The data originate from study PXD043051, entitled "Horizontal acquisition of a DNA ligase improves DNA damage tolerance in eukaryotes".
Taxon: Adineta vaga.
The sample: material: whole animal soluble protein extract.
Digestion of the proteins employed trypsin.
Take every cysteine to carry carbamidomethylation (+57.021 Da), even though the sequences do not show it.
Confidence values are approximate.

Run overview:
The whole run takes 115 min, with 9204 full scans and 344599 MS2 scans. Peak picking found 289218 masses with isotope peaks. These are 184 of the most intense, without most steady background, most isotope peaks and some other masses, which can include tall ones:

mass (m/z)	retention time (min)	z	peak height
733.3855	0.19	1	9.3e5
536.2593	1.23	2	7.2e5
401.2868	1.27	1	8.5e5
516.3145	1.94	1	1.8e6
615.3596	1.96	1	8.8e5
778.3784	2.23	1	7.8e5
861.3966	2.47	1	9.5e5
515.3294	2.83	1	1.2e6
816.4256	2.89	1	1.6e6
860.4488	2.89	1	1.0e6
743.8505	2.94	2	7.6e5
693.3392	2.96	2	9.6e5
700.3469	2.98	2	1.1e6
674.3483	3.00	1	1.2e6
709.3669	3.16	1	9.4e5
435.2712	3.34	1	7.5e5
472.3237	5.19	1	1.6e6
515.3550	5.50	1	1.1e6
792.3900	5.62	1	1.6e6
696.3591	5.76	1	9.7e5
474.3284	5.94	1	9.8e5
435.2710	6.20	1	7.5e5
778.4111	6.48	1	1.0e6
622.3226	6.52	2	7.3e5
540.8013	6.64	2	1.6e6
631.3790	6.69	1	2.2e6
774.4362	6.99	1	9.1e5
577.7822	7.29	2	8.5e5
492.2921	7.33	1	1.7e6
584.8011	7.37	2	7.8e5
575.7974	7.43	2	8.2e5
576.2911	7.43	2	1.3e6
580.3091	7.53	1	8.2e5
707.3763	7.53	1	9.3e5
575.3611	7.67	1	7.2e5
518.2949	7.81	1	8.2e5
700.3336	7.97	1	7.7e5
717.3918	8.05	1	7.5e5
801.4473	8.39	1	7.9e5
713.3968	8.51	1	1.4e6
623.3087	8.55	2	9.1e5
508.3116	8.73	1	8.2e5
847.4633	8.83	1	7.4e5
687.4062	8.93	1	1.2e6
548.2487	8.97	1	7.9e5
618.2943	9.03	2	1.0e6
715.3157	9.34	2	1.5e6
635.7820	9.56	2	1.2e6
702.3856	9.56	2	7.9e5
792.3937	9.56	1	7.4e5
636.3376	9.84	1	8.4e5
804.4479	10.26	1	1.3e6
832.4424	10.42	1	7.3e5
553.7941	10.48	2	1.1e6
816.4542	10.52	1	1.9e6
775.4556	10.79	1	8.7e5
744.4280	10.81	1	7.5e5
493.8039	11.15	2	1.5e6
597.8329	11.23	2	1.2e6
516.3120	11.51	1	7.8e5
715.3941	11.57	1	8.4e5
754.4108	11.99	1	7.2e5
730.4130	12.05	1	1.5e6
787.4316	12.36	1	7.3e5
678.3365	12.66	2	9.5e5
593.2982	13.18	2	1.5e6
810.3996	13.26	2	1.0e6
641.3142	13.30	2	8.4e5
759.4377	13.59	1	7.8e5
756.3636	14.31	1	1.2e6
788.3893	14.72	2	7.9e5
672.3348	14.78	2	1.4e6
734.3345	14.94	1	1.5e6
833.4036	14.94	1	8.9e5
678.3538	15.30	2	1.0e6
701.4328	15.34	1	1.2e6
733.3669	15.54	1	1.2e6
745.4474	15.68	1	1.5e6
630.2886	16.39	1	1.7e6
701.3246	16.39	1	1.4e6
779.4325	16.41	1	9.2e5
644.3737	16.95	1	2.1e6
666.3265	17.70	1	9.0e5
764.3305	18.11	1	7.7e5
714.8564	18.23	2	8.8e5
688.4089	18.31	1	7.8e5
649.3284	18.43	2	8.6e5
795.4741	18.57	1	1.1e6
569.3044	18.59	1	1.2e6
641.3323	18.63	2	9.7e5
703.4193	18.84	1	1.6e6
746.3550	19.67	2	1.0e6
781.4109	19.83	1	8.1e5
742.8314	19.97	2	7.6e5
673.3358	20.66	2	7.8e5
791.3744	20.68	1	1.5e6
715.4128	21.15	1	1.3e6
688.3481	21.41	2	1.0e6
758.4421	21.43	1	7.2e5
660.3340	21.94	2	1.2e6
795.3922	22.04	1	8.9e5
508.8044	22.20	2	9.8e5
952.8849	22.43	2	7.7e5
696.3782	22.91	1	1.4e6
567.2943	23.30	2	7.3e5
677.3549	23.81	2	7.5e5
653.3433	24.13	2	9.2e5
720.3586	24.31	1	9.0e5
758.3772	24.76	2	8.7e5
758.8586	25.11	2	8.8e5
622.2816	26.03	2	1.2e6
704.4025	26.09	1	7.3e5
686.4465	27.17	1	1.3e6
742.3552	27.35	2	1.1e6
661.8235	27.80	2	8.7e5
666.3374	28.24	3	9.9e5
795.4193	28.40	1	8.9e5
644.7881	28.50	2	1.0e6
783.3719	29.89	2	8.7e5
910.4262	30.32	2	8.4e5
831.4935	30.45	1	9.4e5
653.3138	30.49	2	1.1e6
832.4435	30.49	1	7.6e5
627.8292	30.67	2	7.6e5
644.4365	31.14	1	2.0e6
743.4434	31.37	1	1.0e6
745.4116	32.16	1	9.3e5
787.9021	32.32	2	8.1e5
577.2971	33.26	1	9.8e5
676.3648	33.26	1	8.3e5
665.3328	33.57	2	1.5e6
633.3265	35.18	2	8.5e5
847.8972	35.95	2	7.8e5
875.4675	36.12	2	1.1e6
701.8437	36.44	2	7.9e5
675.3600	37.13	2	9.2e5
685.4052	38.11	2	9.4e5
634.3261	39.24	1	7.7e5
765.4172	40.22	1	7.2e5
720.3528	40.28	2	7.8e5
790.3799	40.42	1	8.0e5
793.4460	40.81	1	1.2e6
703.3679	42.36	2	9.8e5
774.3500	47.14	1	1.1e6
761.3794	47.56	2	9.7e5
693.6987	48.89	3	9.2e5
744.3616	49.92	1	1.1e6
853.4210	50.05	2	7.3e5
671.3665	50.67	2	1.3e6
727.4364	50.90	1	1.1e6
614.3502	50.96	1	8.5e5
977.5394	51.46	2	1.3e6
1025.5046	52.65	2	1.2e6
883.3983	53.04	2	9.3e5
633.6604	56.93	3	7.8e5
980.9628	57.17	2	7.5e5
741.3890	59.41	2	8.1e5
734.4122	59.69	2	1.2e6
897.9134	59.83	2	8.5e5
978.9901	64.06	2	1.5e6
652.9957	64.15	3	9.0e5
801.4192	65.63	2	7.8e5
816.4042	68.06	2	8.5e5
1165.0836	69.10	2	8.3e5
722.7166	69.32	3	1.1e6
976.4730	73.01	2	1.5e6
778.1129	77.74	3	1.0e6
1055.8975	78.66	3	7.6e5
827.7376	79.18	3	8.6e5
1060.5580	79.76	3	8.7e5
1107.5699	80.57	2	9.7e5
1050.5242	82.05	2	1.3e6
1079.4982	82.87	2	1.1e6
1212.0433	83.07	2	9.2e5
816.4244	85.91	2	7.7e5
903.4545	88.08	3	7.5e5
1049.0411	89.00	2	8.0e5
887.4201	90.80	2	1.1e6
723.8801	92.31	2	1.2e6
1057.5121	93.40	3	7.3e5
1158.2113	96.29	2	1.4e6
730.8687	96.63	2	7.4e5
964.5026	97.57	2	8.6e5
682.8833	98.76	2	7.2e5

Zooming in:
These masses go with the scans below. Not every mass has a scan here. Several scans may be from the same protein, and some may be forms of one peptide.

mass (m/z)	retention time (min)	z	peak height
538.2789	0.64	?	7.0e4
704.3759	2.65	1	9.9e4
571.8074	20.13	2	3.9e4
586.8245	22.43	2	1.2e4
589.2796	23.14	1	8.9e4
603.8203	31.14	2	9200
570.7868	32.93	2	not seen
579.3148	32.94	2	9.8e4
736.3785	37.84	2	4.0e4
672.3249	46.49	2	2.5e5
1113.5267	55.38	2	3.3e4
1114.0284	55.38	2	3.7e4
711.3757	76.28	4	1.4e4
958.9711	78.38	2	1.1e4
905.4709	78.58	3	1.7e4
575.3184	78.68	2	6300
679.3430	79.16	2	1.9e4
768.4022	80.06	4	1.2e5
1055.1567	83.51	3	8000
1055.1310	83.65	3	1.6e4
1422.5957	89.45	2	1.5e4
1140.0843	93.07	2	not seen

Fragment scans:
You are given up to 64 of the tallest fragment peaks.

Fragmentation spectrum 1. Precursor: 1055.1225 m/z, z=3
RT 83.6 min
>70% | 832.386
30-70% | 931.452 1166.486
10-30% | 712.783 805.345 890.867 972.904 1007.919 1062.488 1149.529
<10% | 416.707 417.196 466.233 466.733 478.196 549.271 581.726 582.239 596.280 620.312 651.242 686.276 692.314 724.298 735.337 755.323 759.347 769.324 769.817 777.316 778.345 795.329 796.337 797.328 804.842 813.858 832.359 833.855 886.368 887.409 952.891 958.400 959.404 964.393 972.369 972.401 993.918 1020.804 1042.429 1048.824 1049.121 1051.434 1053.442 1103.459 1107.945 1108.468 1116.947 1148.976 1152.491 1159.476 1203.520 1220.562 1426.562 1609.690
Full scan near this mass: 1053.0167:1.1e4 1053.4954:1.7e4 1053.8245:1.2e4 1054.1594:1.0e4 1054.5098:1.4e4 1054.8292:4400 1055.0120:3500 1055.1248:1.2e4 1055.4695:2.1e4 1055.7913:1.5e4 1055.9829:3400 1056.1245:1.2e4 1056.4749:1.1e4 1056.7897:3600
Best match: no reliable match

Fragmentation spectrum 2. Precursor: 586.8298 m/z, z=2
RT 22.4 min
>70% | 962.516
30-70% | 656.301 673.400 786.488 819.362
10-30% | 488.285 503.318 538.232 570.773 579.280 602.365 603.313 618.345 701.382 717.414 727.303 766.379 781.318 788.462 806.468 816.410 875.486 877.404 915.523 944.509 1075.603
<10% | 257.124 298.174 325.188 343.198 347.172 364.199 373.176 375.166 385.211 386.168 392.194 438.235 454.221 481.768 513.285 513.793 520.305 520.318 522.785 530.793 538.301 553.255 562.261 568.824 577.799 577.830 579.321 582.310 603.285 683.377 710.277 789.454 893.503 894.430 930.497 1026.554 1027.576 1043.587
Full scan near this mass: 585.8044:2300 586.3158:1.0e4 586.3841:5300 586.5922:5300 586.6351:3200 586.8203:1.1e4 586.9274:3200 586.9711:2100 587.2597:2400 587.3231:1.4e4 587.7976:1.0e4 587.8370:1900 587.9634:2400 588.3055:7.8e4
Best match: PISSAVDKLDK
Posterior probability: 0.99
Protein: histidine--tRNA ligase (OKA104_LOCUS14661, A0A818X207, Adineta steineri)
Labelled peaks: 503.32 [y4], 618.35 [y5], 717.41 [y6], 788.46 [y7], 875.49 [y8], 962.52 [y9], 481.77 [y9²⁺], 1075.60 [y10], 538.30 [y10²⁺], 298.17 [b3], 385.21 [b4], 1026.55 [b10], 944.51 [y9-H2O], 438.24 [b5-H2O], 893.50 [b9-H2O], 577.83 [prec-H2O²⁺], 343.20 [VDK internal]

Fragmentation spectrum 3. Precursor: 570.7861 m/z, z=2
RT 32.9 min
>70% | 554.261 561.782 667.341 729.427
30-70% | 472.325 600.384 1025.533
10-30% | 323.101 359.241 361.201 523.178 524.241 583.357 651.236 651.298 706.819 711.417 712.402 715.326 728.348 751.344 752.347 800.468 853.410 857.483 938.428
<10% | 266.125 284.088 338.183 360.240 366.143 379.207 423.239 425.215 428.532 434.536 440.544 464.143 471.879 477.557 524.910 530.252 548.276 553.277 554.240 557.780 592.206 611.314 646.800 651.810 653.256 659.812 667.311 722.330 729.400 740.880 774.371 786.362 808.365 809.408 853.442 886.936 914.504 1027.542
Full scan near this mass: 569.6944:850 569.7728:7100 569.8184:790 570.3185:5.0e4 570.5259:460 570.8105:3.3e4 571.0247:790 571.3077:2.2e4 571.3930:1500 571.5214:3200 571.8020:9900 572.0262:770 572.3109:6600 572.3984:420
Best match: DQ[-17.0265]GGAEQLALR
Posterior probability: 0.70
Protein: histidine--tRNA ligase (OKA104_LOCUS14661, A0A818X207, Adineta steineri), if the peptide is right
Labelled peaks: 359.24 [y3], 472.33 [y4], 600.38 [y5], 729.43 [y6], 800.47 [y7], 857.48 [y8], 914.50 [y9], 1025.53 [y10], 284.09 [b3], 583.36 [y5-NH3], 711.42 [y6-H2O], 712.40 [y6-NH3], 323.10 [b4-H2O], 523.18 [b6-H2O], 651.24 [b7-H2O], 561.78 [prec-H2O²⁺]

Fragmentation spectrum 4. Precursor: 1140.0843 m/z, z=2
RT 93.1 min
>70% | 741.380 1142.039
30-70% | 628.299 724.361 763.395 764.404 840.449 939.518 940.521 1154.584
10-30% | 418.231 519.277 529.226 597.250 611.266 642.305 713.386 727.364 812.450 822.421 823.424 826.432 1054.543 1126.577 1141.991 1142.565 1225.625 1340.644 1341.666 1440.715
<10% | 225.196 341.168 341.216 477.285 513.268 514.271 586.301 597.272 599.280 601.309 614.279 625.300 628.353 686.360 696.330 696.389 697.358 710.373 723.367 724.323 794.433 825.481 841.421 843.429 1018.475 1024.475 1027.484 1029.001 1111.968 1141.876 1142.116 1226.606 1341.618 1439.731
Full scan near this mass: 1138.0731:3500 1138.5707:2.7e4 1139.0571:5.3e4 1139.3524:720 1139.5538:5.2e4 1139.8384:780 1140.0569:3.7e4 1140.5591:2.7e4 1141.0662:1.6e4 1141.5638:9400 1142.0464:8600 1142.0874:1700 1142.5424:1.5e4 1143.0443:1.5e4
Best match: LGDDQIAVGSVAGGGRYDELVGK at M+3
Posterior probability: 0.25
Also possible: GSTNQPTTIVRLMSPATTTM[+15.9949]R (0.25)
The fragments do not clearly separate these candidates.
Protein: a variant or close relative of histidine--tRNA ligase (OKA104_LOCUS14661, A0A818X207, Adineta steineri), if the peptide is right
Labelled peaks (top candidate): 823.42 [y7], 529.23 [b5], 642.31 [b6], 1126.58 [b12], 727.36 [b16²⁺], 724.36 [y15-NH3²⁺], 696.33 [b7-NH3]

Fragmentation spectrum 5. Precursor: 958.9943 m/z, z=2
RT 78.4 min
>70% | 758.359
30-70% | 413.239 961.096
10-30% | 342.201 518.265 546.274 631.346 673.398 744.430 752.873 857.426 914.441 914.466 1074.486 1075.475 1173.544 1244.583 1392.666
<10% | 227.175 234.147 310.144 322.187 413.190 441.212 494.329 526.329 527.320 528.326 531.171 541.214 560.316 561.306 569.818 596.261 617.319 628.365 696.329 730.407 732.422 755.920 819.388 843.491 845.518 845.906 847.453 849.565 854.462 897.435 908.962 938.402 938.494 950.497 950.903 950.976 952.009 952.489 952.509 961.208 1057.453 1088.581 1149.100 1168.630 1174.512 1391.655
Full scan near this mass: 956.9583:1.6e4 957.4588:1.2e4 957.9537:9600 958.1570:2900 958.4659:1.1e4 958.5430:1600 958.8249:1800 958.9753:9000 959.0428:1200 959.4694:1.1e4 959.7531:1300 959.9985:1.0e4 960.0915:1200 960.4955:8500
Best match: LLDAIFAVCGVPDSHFR
Posterior probability: 0.99
Protein: histidine--tRNA ligase (OKA104_LOCUS14661, A0A818X207, Adineta steineri)
Labelled peaks: 322.19 [y2], 546.27 [y4], 758.36 [y6], 857.43 [y7], 914.44 [y8], 1074.49 [y9], 1173.54 [y10], 1244.58 [y11], 1391.66 [y12], 696.33 [y12²⁺], 752.87 [y13²⁺], 845.91 [y15²⁺], 227.18 [b2], 342.20 [b3], 413.24 [b4], 526.33 [b5], 673.40 [b6], 744.43 [b7], 843.49 [b8], 897.44 [y8-NH3], 1057.45 [y9-NH3]

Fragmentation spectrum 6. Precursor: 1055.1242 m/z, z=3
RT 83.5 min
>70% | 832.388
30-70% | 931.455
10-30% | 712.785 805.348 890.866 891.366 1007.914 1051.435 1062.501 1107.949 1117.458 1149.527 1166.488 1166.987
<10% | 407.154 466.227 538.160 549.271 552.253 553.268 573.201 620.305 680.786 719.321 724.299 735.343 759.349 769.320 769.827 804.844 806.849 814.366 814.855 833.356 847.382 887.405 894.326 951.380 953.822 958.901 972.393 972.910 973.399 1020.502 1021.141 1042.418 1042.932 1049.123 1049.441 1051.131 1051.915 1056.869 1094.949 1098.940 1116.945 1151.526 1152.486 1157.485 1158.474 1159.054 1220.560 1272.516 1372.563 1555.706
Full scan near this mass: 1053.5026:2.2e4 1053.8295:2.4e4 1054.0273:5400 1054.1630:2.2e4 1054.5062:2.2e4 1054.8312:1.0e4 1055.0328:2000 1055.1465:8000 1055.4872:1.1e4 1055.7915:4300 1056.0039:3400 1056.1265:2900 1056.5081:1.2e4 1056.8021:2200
Best match: unassigned

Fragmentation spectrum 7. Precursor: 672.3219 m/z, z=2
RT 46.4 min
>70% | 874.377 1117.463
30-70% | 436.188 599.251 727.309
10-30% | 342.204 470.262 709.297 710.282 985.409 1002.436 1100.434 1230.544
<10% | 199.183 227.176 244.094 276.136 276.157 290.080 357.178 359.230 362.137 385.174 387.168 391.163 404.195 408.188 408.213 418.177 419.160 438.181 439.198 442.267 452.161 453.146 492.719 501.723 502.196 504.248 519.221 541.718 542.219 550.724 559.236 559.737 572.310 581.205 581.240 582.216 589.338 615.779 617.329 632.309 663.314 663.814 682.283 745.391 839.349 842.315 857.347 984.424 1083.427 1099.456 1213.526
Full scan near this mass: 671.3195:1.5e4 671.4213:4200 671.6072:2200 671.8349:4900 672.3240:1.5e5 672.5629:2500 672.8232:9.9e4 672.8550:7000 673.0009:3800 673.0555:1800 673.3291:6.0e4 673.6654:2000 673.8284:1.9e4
Best match: ILDQFQYCEK
Posterior probability: 0.99
Protein: a variant or close relative of histidine--tRNA ligase (OKA104_LOCUS14661, A0A818X207, Adineta steineri)
Labelled peaks: 276.16 [y2], 436.19 [y3], 599.25 [y4], 727.31 [y5], 874.38 [y6], 1002.44 [y7], 501.72 [y7²⁺], 1117.46 [y8], 559.24 [y8²⁺], 1230.54 [y9], 615.78 [y9²⁺], 227.18 [b2], 342.20 [b3], 470.26 [b4], 617.33 [b5], 745.39 [b6], 418.18 [y3-H2O], 419.16 [y3-NH3], 581.24 [y4-H2O], 709.30 [y5-H2O], 710.28 [y5-NH3], 857.35 [y6-NH3], 984.42 [y7-H2O], 985.41 [y7-NH3], 492.72 [y7-H2O²⁺], 1099.46 [y8-H2O], 1100.43 [y8-NH3], 550.72 [y8-NH3²⁺], 1213.53 [y9-NH3], 199.18 [a2], 442.27 [a4], 589.34 [a5], 663.31 [prec-H2O²⁺], 663.81 [prec-NH3²⁺], 244.09 [DQ internal], 276.14 [QF internal], 290.08 [CE internal], 357.18 [LDQ internal], 391.16 [DQF internal], 404.20 [QFQ internal], 439.20 [FQY internal], 452.16 [QYC internal], 453.15 [YCE internal], 504.25 [LDQF internal], 519.22 [DQFQ internal], 581.21 [QYCE internal], 559.74 [y8²⁺ 13C]

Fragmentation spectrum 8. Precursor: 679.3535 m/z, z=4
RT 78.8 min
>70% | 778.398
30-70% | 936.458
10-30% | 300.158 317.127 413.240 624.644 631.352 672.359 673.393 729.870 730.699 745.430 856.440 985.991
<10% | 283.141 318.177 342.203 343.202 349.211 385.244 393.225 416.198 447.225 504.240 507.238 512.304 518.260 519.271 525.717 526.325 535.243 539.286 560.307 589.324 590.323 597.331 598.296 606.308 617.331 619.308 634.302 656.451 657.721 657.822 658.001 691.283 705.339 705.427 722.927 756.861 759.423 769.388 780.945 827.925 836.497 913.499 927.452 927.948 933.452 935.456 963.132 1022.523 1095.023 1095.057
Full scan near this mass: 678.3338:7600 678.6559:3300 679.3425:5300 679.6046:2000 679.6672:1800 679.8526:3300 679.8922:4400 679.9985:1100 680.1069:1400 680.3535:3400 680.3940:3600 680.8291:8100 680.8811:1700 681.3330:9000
Relative to scan 5, the neutral mass is about 797.41 Da heavier. Shared peaks include scan 5's b3, b4, b5 and b6. Moved by the same mass, divided by the ion's charge: that scan's y12²⁺ to 1095.06 (y20²⁺ here).
Best match: LLDAIFAVCGVPDSHFRPISSAVDK
Posterior probability: 0.99
Protein: histidine--tRNA ligase (OKA104_LOCUS14661, A0A818X207, Adineta steineri)
Labelled peaks: 519.27 [y5], 606.31 [y6], 560.31 [y10²⁺], 672.36 [y12²⁺], 729.87 [y13²⁺], 778.40 [y14²⁺], 827.93 [y15²⁺], 856.44 [y16²⁺], 936.46 [y17²⁺], 624.64 [y17³⁺], 985.99 [y18²⁺], 1095.06 [y20²⁺], 342.20 [b3], 413.24 [b4], 526.33 [b5], 673.39 [b6], 343.20 [y3-H2O], 769.39 [y14-H2O²⁺], 927.45 [y17-H2O²⁺], 927.95 [y17-NH3²⁺], 385.24 [a4], 300.16 [LDA internal], 317.13 [VCG internal], 416.20 [VCGV internal], 447.23 [DAIF internal]

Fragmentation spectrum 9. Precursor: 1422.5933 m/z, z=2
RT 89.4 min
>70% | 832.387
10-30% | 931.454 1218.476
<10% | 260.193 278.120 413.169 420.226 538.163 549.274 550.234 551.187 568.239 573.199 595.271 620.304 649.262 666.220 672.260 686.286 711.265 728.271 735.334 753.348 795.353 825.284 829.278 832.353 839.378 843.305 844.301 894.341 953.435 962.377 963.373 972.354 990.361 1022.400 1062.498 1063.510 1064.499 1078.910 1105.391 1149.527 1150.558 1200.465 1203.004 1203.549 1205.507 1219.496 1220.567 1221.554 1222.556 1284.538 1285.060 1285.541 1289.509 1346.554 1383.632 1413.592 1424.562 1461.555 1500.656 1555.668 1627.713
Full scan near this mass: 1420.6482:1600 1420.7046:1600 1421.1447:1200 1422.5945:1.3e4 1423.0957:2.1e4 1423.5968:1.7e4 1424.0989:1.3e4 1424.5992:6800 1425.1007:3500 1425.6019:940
Best match: unknown

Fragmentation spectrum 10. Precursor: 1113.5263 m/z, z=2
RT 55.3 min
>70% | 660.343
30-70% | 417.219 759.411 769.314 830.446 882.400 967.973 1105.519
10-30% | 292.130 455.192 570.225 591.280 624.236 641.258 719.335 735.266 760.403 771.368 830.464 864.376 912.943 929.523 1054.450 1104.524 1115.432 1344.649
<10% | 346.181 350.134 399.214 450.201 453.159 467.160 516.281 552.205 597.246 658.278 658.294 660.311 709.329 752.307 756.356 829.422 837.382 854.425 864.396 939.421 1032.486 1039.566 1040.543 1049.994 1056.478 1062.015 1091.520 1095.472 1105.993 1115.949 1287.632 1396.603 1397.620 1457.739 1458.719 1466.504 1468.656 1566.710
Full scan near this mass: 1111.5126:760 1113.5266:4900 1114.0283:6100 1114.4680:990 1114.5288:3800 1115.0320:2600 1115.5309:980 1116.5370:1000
Best match: YQYDPTLGDDQVAVGSVAGGGR at M+1
Posterior probability: 0.90
Protein: histidine--tRNA ligase (OKA104_LOCUS14661, A0A818X207, Adineta steineri)
Labelled peaks: 346.18 [y4], 417.22 [y5], 516.28 [y6], 660.34 [y8], 759.41 [y9], 830.45 [y10], 929.52 [y11], 1287.63 [y14], 1344.65 [y15], 1457.74 [y16], 292.13 [b2], 455.19 [b3], 570.23 [b4], 1039.57 [y12-H2O], 1040.54 [y12-NH3], 771.37 [y17-NH3²⁺], 552.21 [b4-H2O], 864.38 [b7-NH3], 1104.52 [prec-NH3²⁺]

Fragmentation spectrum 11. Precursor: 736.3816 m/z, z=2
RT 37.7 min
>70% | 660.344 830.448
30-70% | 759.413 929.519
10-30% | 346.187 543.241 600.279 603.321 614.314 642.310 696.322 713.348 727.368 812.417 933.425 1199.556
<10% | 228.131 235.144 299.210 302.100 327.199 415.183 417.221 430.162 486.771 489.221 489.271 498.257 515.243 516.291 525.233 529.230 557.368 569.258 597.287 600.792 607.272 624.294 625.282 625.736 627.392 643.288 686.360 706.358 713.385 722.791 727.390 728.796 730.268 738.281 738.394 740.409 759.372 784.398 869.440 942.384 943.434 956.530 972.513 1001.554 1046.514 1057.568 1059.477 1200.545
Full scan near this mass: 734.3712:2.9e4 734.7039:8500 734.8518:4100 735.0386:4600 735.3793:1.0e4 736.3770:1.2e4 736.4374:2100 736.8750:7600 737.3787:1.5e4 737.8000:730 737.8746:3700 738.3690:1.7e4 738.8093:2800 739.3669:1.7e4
Best match: LGDDQIAVGSVAGGGR
Posterior probability: 0.99
Protein: a variant or close relative of histidine--tRNA ligase (OKA104_LOCUS14661, A0A818X207, Adineta steineri)
Labelled peaks: 346.19 [y4], 417.22 [y5], 516.29 [y6], 603.32 [y7], 660.34 [y8], 759.41 [y9], 830.45 [y10], 529.23 [b5], 642.31 [b6], 713.35 [b7], 812.42 [b8], 869.44 [b9], 624.29 [b6-H2O], 625.28 [b6-NH3], 696.32 [b7-NH3], 614.31 [a6]

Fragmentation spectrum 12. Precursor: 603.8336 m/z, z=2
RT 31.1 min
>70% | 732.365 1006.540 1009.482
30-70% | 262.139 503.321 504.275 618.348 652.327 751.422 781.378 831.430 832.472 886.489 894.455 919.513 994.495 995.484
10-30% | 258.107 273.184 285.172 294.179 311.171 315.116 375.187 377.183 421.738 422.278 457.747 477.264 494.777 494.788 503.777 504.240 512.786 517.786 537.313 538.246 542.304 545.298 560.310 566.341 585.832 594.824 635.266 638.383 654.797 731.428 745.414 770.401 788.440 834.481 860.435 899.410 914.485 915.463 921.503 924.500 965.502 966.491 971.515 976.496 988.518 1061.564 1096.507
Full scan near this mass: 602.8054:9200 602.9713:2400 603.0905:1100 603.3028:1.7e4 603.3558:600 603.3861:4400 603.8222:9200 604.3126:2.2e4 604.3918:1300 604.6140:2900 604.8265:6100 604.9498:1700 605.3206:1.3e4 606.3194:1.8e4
Best match: SLSSTIDKLDK
Posterior probability: 0.99
Protein: a variant or close relative of histidine--tRNA ligase (OKA104_LOCUS14661, A0A818X207, Adineta steineri)
Labelled peaks: 262.14 [y2], 503.32 [y4], 618.35 [y5], 731.43 [y6], 832.47 [y7], 919.51 [y8], 1006.54 [y9], 503.78 [y9²⁺], 560.31 [y10²⁺], 375.19 [b4], 988.52 [y9-H2O], 494.78 [y9-H2O²⁺], 594.82 [prec-H2O²⁺]

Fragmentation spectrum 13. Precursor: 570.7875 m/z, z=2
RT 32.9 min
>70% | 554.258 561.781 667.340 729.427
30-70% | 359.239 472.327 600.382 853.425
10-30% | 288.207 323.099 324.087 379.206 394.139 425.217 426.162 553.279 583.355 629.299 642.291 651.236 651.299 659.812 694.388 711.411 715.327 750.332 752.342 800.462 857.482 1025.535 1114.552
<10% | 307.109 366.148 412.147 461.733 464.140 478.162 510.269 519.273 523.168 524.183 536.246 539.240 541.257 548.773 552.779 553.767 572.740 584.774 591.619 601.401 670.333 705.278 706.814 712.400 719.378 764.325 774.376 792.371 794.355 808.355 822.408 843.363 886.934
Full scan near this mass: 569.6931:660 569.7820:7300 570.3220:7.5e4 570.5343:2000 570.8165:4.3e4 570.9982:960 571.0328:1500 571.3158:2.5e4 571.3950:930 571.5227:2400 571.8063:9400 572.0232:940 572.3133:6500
Best match: DQ[-17.0265]GGAEQLALR
Posterior probability: 0.70
Protein: histidine--tRNA ligase (OKA104_LOCUS14661, A0A818X207, Adineta steineri), if the peptide is right
Labelled peaks: 288.21 [y2], 359.24 [y3], 472.33 [y4], 600.38 [y5], 729.43 [y6], 800.46 [y7], 857.48 [y8], 1025.54 [y10], 412.15 [b5], 583.36 [y5-NH3], 711.41 [y6-H2O], 712.40 [y6-NH3], 323.10 [b4-H2O], 324.09 [b4-NH3], 394.14 [b5-H2O], 651.24 [b7-H2O], 764.33 [b8-H2O], 561.78 [prec-H2O²⁺]

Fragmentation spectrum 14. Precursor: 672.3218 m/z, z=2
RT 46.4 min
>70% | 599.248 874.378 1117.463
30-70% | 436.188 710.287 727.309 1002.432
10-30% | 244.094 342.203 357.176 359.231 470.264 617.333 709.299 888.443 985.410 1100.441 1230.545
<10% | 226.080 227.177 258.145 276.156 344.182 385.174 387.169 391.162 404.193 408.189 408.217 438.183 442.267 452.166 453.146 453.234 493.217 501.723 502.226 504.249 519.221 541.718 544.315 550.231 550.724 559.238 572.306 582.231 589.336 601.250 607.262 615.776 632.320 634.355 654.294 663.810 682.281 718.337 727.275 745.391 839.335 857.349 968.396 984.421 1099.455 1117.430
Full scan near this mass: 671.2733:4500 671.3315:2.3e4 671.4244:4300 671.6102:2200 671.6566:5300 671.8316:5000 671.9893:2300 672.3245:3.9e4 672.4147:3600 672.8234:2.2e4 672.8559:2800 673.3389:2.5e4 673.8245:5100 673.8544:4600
Same precursor as scan 7 and at about the same time. Shared peaks include that scan's y5, y6, y7, y7²⁺, y8, y8²⁺, y9 and y9²⁺.
Best match: ILDQFQYCEK
Posterior probability: 0.99
Protein: a variant or close relative of histidine--tRNA ligase (OKA104_LOCUS14661, A0A818X207, Adineta steineri)
Labelled peaks: 276.16 [y2], 436.19 [y3], 599.25 [y4], 727.31 [y5], 874.38 [y6], 1002.43 [y7], 501.72 [y7²⁺], 1117.46 [y8], 559.24 [y8²⁺], 1230.55 [y9], 615.78 [y9²⁺], 227.18 [b2], 342.20 [b3], 470.26 [b4], 617.33 [b5], 745.39 [b6], 258.15 [y2-H2O], 582.23 [y4-NH3], 709.30 [y5-H2O], 710.29 [y5-NH3], 857.35 [y6-NH3], 984.42 [y7-H2O], 985.41 [y7-NH3], 493.22 [y7-NH3²⁺], 1099.46 [y8-H2O], 1100.44 [y8-NH3], 550.23 [y8-H2O²⁺], 550.72 [y8-NH3²⁺], 607.26 [y9-NH3²⁺], 453.23 [b4-NH3], 442.27 [a4], 589.34 [a5], 663.81 [prec-NH3²⁺], 244.09 [DQ internal], 357.18 [LDQ internal], 391.16 [DQF internal], 404.19 [QFQ internal], 453.15 [YCE internal], 504.25 [LDQF internal], 519.22 [DQFQ internal]

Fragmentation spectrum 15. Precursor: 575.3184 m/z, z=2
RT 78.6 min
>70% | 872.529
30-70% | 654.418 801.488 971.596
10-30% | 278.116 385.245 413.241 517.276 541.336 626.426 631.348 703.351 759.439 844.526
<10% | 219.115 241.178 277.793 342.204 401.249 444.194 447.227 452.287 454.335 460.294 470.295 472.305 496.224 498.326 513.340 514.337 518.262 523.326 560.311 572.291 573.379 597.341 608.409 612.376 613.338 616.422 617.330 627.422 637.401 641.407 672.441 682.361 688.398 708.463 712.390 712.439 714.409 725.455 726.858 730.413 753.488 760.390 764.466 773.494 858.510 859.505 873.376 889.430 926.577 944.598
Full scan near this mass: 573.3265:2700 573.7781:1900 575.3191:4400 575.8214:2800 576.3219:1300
Best match: KLLDAIFAVC
Posterior probability: 0.99
Protein: histidine--tRNA ligase (OKA104_LOCUS14661, A0A818X207, Adineta steineri)
Labelled peaks: 278.12 [y2], 496.22 [y4], 470.30 [b4], 541.34 [b5], 654.42 [b6], 801.49 [b7], 401.25 [b7²⁺], 872.53 [b8], 971.60 [b9], 452.29 [b4-H2O], 523.33 [b5-H2O], 637.40 [b6-NH3], 513.34 [a5], 626.43 [a6], 773.49 [a7], 844.53 [a8], 219.12 [FA internal], 342.20 [LLD internal], 413.24 [LLDA internal], 447.23 [DAIF internal]

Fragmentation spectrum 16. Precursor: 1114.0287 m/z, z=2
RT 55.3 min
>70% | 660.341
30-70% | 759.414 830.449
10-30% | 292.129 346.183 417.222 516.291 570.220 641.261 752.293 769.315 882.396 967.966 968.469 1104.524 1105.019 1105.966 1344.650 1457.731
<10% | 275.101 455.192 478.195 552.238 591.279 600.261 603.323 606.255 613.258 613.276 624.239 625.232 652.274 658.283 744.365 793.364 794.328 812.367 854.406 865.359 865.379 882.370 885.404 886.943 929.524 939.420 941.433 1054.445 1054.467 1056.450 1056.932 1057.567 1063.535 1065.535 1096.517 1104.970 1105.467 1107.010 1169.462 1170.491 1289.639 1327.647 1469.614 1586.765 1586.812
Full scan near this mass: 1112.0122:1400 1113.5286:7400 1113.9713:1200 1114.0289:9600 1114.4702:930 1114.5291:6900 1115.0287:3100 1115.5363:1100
Best match: YQYDPTLGDDQVAVGSVAGGGR at M+2
Posterior probability: 0.99
Protein: histidine--tRNA ligase (OKA104_LOCUS14661, A0A818X207, Adineta steineri)
Labelled peaks: 346.18 [y4], 417.22 [y5], 516.29 [y6], 603.32 [y7], 660.34 [y8], 759.41 [y9], 830.45 [y10], 929.52 [y11], 1057.57 [y12], 1344.65 [y15], 1457.73 [y16], 292.13 [b2], 455.19 [b3], 570.22 [b4], 275.10 [b2-NH3], 1104.52 [prec-NH3²⁺], 1105.02 [prec-NH3²⁺ 13C]

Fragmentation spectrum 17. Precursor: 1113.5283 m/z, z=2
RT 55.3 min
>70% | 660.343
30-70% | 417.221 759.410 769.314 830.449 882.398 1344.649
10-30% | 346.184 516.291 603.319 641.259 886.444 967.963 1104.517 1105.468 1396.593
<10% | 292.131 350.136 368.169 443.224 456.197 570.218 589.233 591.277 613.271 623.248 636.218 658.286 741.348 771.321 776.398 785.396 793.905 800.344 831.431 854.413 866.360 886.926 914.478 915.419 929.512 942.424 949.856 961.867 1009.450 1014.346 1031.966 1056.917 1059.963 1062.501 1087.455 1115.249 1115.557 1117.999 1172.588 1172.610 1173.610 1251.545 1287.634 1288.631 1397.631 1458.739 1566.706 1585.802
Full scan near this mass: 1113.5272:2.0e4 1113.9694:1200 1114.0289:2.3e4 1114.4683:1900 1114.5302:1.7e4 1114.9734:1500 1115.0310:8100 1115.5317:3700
Best match: YQYDPTLGDDQVAVGSVAGGGR at M+1
Posterior probability: 0.90
Protein: histidine--tRNA ligase (OKA104_LOCUS14661, A0A818X207, Adineta steineri)
Labelled peaks: 346.18 [y4], 417.22 [y5], 516.29 [y6], 603.32 [y7], 660.34 [y8], 759.41 [y9], 830.45 [y10], 929.51 [y11], 1172.61 [y13], 1287.63 [y14], 1344.65 [y15], 292.13 [b2], 570.22 [b4], 1104.52 [prec-NH3²⁺], 1173.61 [y13 13C], 1288.63 [y14 13C]

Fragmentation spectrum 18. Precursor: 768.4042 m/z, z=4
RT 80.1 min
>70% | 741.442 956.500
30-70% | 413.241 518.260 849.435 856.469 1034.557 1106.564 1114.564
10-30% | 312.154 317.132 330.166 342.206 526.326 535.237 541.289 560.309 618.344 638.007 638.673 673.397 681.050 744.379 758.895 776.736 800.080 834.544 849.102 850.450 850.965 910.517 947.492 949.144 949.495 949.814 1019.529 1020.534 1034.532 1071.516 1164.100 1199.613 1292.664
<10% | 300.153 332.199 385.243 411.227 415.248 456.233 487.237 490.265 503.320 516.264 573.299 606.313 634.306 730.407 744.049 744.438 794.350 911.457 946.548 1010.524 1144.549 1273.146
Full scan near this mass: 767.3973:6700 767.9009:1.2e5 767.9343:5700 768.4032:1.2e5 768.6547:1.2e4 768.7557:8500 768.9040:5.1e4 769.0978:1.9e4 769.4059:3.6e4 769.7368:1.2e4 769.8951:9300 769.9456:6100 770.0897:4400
Compared with scan 8, this peptide measures about 356.20 Da heavier. Shared peaks include scan 8's b3, b4, b5 and b6. Shifted by that mass, divided by the ion's charge: that scan's y12²⁺ to 850.45 (y15²⁺ here), y14²⁺ to 956.50 (y17²⁺ here), y16²⁺ to 1034.56 (y19²⁺ here), y17²⁺ to 1114.56 (y20²⁺ here), y18²⁺ to 1164.10 (y21²⁺ here).
Best match: LLDAIFAVCGVPDSHFRPISSAVDKLDK
Posterior probability: 0.90
Protein: histidine--tRNA ligase (OKA104_LOCUS14661, A0A818X207, Adineta steineri)
Labelled peaks: 503.32 [y4], 618.34 [y5], 850.45 [y15²⁺], 956.50 [y17²⁺], 638.01 [y17³⁺], 1034.56 [y19²⁺], 1114.56 [y20²⁺], 1164.10 [y21²⁺], 1199.61 [y22²⁺], 800.08 [y22³⁺], 1273.15 [y23²⁺], 849.10 [y23³⁺], 342.21 [b3], 413.24 [b4], 526.33 [b5], 673.40 [b6], 744.44 [b7], 947.49 [y17-H2O²⁺], 385.24 [a4], 312.15 [VPD internal], 317.13 [VCG internal], 332.20 [AIF internal], 849.44 [y23³⁺ 13C]

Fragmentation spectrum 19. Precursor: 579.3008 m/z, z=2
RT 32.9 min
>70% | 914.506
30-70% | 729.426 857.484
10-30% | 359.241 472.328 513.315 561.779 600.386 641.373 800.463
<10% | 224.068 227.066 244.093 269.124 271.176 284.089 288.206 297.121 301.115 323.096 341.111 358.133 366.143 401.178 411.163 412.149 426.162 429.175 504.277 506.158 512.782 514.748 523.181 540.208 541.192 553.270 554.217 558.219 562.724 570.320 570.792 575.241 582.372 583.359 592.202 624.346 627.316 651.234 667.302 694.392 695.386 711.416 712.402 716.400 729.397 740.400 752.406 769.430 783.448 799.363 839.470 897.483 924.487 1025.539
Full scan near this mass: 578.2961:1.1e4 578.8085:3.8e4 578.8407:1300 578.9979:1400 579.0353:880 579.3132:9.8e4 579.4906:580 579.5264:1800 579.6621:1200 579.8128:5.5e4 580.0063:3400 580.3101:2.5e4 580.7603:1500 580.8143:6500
Best match: DQGGAEQLALR
Posterior probability: 0.99
Protein: histidine--tRNA ligase (OKA104_LOCUS14661, A0A818X207, Adineta steineri)
Labelled peaks: 288.21 [y2], 359.24 [y3], 472.33 [y4], 600.39 [y5], 729.43 [y6], 800.46 [y7], 857.48 [y8], 914.51 [y9], 244.09 [b2], 301.12 [b3], 358.13 [b4], 429.18 [b5], 558.22 [b6], 799.36 [b8], 271.18 [y2-NH3], 583.36 [y5-NH3], 711.42 [y6-H2O], 712.40 [y6-NH3], 783.45 [y7-NH3], 839.47 [y8-H2O], 897.48 [y9-NH3], 1025.54 [y10-NH3], 512.78 [y10-H2O²⁺], 227.07 [b2-NH3], 284.09 [b3-NH3], 341.11 [b4-NH3], 411.16 [b5-H2O], 412.15 [b5-NH3], 540.21 [b6-H2O], 541.19 [b6-NH3], 401.18 [a5], 570.79 [prec-NH3²⁺]

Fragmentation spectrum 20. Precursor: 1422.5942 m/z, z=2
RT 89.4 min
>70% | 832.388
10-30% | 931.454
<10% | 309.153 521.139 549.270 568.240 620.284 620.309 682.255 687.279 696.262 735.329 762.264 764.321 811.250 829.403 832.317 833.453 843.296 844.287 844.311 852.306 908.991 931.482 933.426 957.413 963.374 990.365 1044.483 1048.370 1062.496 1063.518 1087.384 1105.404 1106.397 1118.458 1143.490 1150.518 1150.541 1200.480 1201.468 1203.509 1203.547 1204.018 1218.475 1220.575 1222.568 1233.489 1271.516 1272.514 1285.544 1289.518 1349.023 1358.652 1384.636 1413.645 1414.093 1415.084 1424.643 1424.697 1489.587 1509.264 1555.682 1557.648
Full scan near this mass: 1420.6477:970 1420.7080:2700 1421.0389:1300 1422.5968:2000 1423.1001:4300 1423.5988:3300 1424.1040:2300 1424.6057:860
Best match: unidentified

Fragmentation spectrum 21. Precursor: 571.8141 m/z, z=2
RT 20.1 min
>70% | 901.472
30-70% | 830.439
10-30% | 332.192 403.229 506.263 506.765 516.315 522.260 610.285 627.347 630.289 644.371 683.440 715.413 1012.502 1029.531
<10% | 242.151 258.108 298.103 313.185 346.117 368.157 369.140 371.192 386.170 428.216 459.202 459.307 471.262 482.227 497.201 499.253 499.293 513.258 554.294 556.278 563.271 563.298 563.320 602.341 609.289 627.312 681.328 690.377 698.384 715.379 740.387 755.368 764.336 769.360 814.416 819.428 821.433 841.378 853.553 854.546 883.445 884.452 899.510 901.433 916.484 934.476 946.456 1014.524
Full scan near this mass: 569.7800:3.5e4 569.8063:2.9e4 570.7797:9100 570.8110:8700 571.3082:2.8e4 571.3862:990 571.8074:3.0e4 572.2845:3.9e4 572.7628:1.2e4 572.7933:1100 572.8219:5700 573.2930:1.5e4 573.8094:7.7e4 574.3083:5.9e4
Best match: LQADAQLAGQK
Posterior probability: 0.99
Protein: a variant or close relative of histidine--tRNA ligase (OKA104_LOCUS14661, A0A818X207, Adineta steineri)
Labelled peaks: 332.19 [y3], 403.23 [y4], 516.32 [y5], 644.37 [y6], 715.41 [y7], 830.44 [y8], 901.47 [y9], 1029.53 [y10], 242.15 [b2], 313.19 [b3], 428.22 [b4], 499.25 [b5], 627.31 [b6], 740.39 [b7], 499.29 [y5-NH3], 627.35 [y6-NH3], 698.38 [y7-NH3], 884.45 [y9-NH3], 1012.50 [y10-NH3], 506.26 [y10-H2O²⁺], 506.77 [y10-NH3²⁺], 482.23 [b5-NH3], 609.29 [b6-H2O], 610.29 [b6-NH3], 563.30 [prec-NH3²⁺], 258.11 [ADA internal], 386.17 [QADA internal]
Likely also present: CQGIPKPTIK [z=2] - 346.12 [b3], 459.20 [b4], 683.44 [y6], 853.55 [y8]

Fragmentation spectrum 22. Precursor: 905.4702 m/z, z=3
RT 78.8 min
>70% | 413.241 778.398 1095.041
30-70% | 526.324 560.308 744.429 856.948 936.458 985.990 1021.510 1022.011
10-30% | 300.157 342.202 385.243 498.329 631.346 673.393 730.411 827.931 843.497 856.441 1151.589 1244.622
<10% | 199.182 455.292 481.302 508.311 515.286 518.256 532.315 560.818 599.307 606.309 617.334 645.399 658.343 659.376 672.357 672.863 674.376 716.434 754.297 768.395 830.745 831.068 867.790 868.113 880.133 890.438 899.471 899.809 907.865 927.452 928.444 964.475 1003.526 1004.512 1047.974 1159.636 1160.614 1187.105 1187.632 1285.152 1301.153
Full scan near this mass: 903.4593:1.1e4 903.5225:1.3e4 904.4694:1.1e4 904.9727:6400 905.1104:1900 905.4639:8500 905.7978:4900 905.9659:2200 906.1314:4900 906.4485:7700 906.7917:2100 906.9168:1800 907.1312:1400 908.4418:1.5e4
The same neutral mass as scan 8, in a different charge state and at about the same time. Recurring here: scan 8's y10²⁺, y12²⁺, y14²⁺, y15²⁺, y16²⁺, y17²⁺, y18²⁺ and y20²⁺.
Best match: LLDAIFAVCGVPDSHFRPISSAVDK
Posterior probability: 0.99
Protein: histidine--tRNA ligase (OKA104_LOCUS14661, A0A818X207, Adineta steineri)
Labelled peaks: 606.31 [y6], 560.31 [y10²⁺], 672.36 [y12²⁺], 778.40 [y14²⁺], 827.93 [y15²⁺], 856.44 [y16²⁺], 936.46 [y17²⁺], 985.99 [y18²⁺], 1021.51 [y19²⁺], 1095.04 [y20²⁺], 1151.59 [y21²⁺], 1187.11 [y22²⁺], 1244.62 [y23²⁺], 1301.15 [y24²⁺], 342.20 [b3], 413.24 [b4], 526.32 [b5], 673.39 [b6], 744.43 [b7], 843.50 [b8], 1003.53 [b9], 927.45 [y17-H2O²⁺], 508.31 [b5-H2O], 199.18 [a2], 385.24 [a4], 498.33 [a5], 645.40 [a6], 716.43 [a7], 899.47 [prec-H2O³⁺], 300.16 [LDA internal], 672.86 [y12²⁺ 13C], 856.95 [y16²⁺ 13C], 899.81 [prec-H2O³⁺ 13C], 1022.01 [y19²⁺ 13C]

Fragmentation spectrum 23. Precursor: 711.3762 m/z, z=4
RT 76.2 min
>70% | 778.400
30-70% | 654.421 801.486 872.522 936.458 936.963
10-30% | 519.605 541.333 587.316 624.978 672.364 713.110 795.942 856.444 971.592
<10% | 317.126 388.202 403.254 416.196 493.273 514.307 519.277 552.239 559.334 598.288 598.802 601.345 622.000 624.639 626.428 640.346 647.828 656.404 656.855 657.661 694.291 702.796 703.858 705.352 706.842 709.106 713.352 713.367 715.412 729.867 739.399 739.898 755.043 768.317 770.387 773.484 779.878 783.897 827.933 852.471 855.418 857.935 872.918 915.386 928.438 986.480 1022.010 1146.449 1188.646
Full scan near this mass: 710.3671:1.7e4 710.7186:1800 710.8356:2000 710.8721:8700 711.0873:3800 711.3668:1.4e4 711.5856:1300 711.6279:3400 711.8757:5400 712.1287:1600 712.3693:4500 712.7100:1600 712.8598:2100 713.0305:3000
Compared with scan 22, this peptide measures about 128.09 Da heavier. Shared peaks include scan 22's y12²⁺, y14²⁺, y15²⁺, y16²⁺ and y17²⁺. Moved by the same mass: scan 22's b4 to 541.33 (b5 here), b5 to 654.42 (b6 here), b6 to 801.49 (b7 here), b7 to 872.52 (b8 here), b8 to 971.59 (b9 here).
Best match: KLLDAIFAVCGVPDSHFRPISSAVDK
Posterior probability: 0.90
Protein: histidine--tRNA ligase (OKA104_LOCUS14661, A0A818X207, Adineta steineri)
Labelled peaks: 519.28 [y5], 672.36 [y12²⁺], 729.87 [y13²⁺], 778.40 [y14²⁺], 827.93 [y15²⁺], 856.44 [y16²⁺], 936.46 [y17²⁺], 624.64 [y17³⁺], 657.66 [y18³⁺], 541.33 [b5], 654.42 [b6], 801.49 [b7], 872.52 [b8], 971.59 [b9], 1188.65 [b11], 317.13 [VCG internal], 416.20 [VCGV internal], 624.98 [y17³⁺ 13C], 936.96 [y17²⁺ 13C]

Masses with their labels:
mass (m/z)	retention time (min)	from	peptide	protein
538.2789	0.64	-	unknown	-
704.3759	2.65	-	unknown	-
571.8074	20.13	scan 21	LQADAQLAGQK	a variant or close relative of histidine--tRNA ligase (A0A818X207)
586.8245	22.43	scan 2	PISSAVDKLDK	histidine--tRNA ligase (A0A818X207)
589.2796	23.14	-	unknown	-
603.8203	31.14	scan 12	SLSSTIDKLDK	a variant or close relative of histidine--tRNA ligase (A0A818X207)
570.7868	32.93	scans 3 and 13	DQ[-17.0265]GGAEQLALR (uncertain)	histidine--tRNA ligase (A0A818X207), if the peptide is right
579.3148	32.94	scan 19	DQGGAEQLALR	histidine--tRNA ligase (A0A818X207)
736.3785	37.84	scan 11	LGDDQIAVGSVAGGGR	a variant or close relative of histidine--tRNA ligase (A0A818X207)
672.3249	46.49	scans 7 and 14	ILDQFQYCEK	a variant or close relative of histidine--tRNA ligase (A0A818X207)
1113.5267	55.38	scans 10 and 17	YQYDPTLGDDQVAVGSVAGGGR at M+1	histidine--tRNA ligase (A0A818X207)
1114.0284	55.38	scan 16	YQYDPTLGDDQVAVGSVAGGGR at M+2	histidine--tRNA ligase (A0A818X207)
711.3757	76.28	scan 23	KLLDAIFAVCGVPDSHFRPISSAVDK	histidine--tRNA ligase (A0A818X207)
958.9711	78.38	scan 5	LLDAIFAVCGVPDSHFR	histidine--tRNA ligase (A0A818X207)
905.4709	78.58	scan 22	LLDAIFAVCGVPDSHFRPISSAVDK	histidine--tRNA ligase (A0A818X207)
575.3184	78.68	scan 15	KLLDAIFAVC	histidine--tRNA ligase (A0A818X207)
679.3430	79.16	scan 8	LLDAIFAVCGVPDSHFRPISSAVDK	histidine--tRNA ligase (A0A818X207)
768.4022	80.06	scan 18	LLDAIFAVCGVPDSHFRPISSAVDKLDK	histidine--tRNA ligase (A0A818X207)
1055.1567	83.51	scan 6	unknown	-
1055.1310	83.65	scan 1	unknown	-
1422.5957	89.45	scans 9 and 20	unknown	-
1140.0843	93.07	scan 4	LGDDQIAVGSVAGGGRYDELVGK at M+3 (only a guess)	a variant or close relative of histidine--tRNA ligase (A0A818X207), if the peptide is right

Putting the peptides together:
- Scans 2, 5, 7, 8, 10, 11, 12, 14, 15, 16, 17, 18, 19, 21, 22 and 23: 12 peptides of histidine--tRNA ligase (OKA104_LOCUS14661, A0A818X207, Adineta steineri) or of its close relatives. Scans 3, 4 and 13 may belong here too.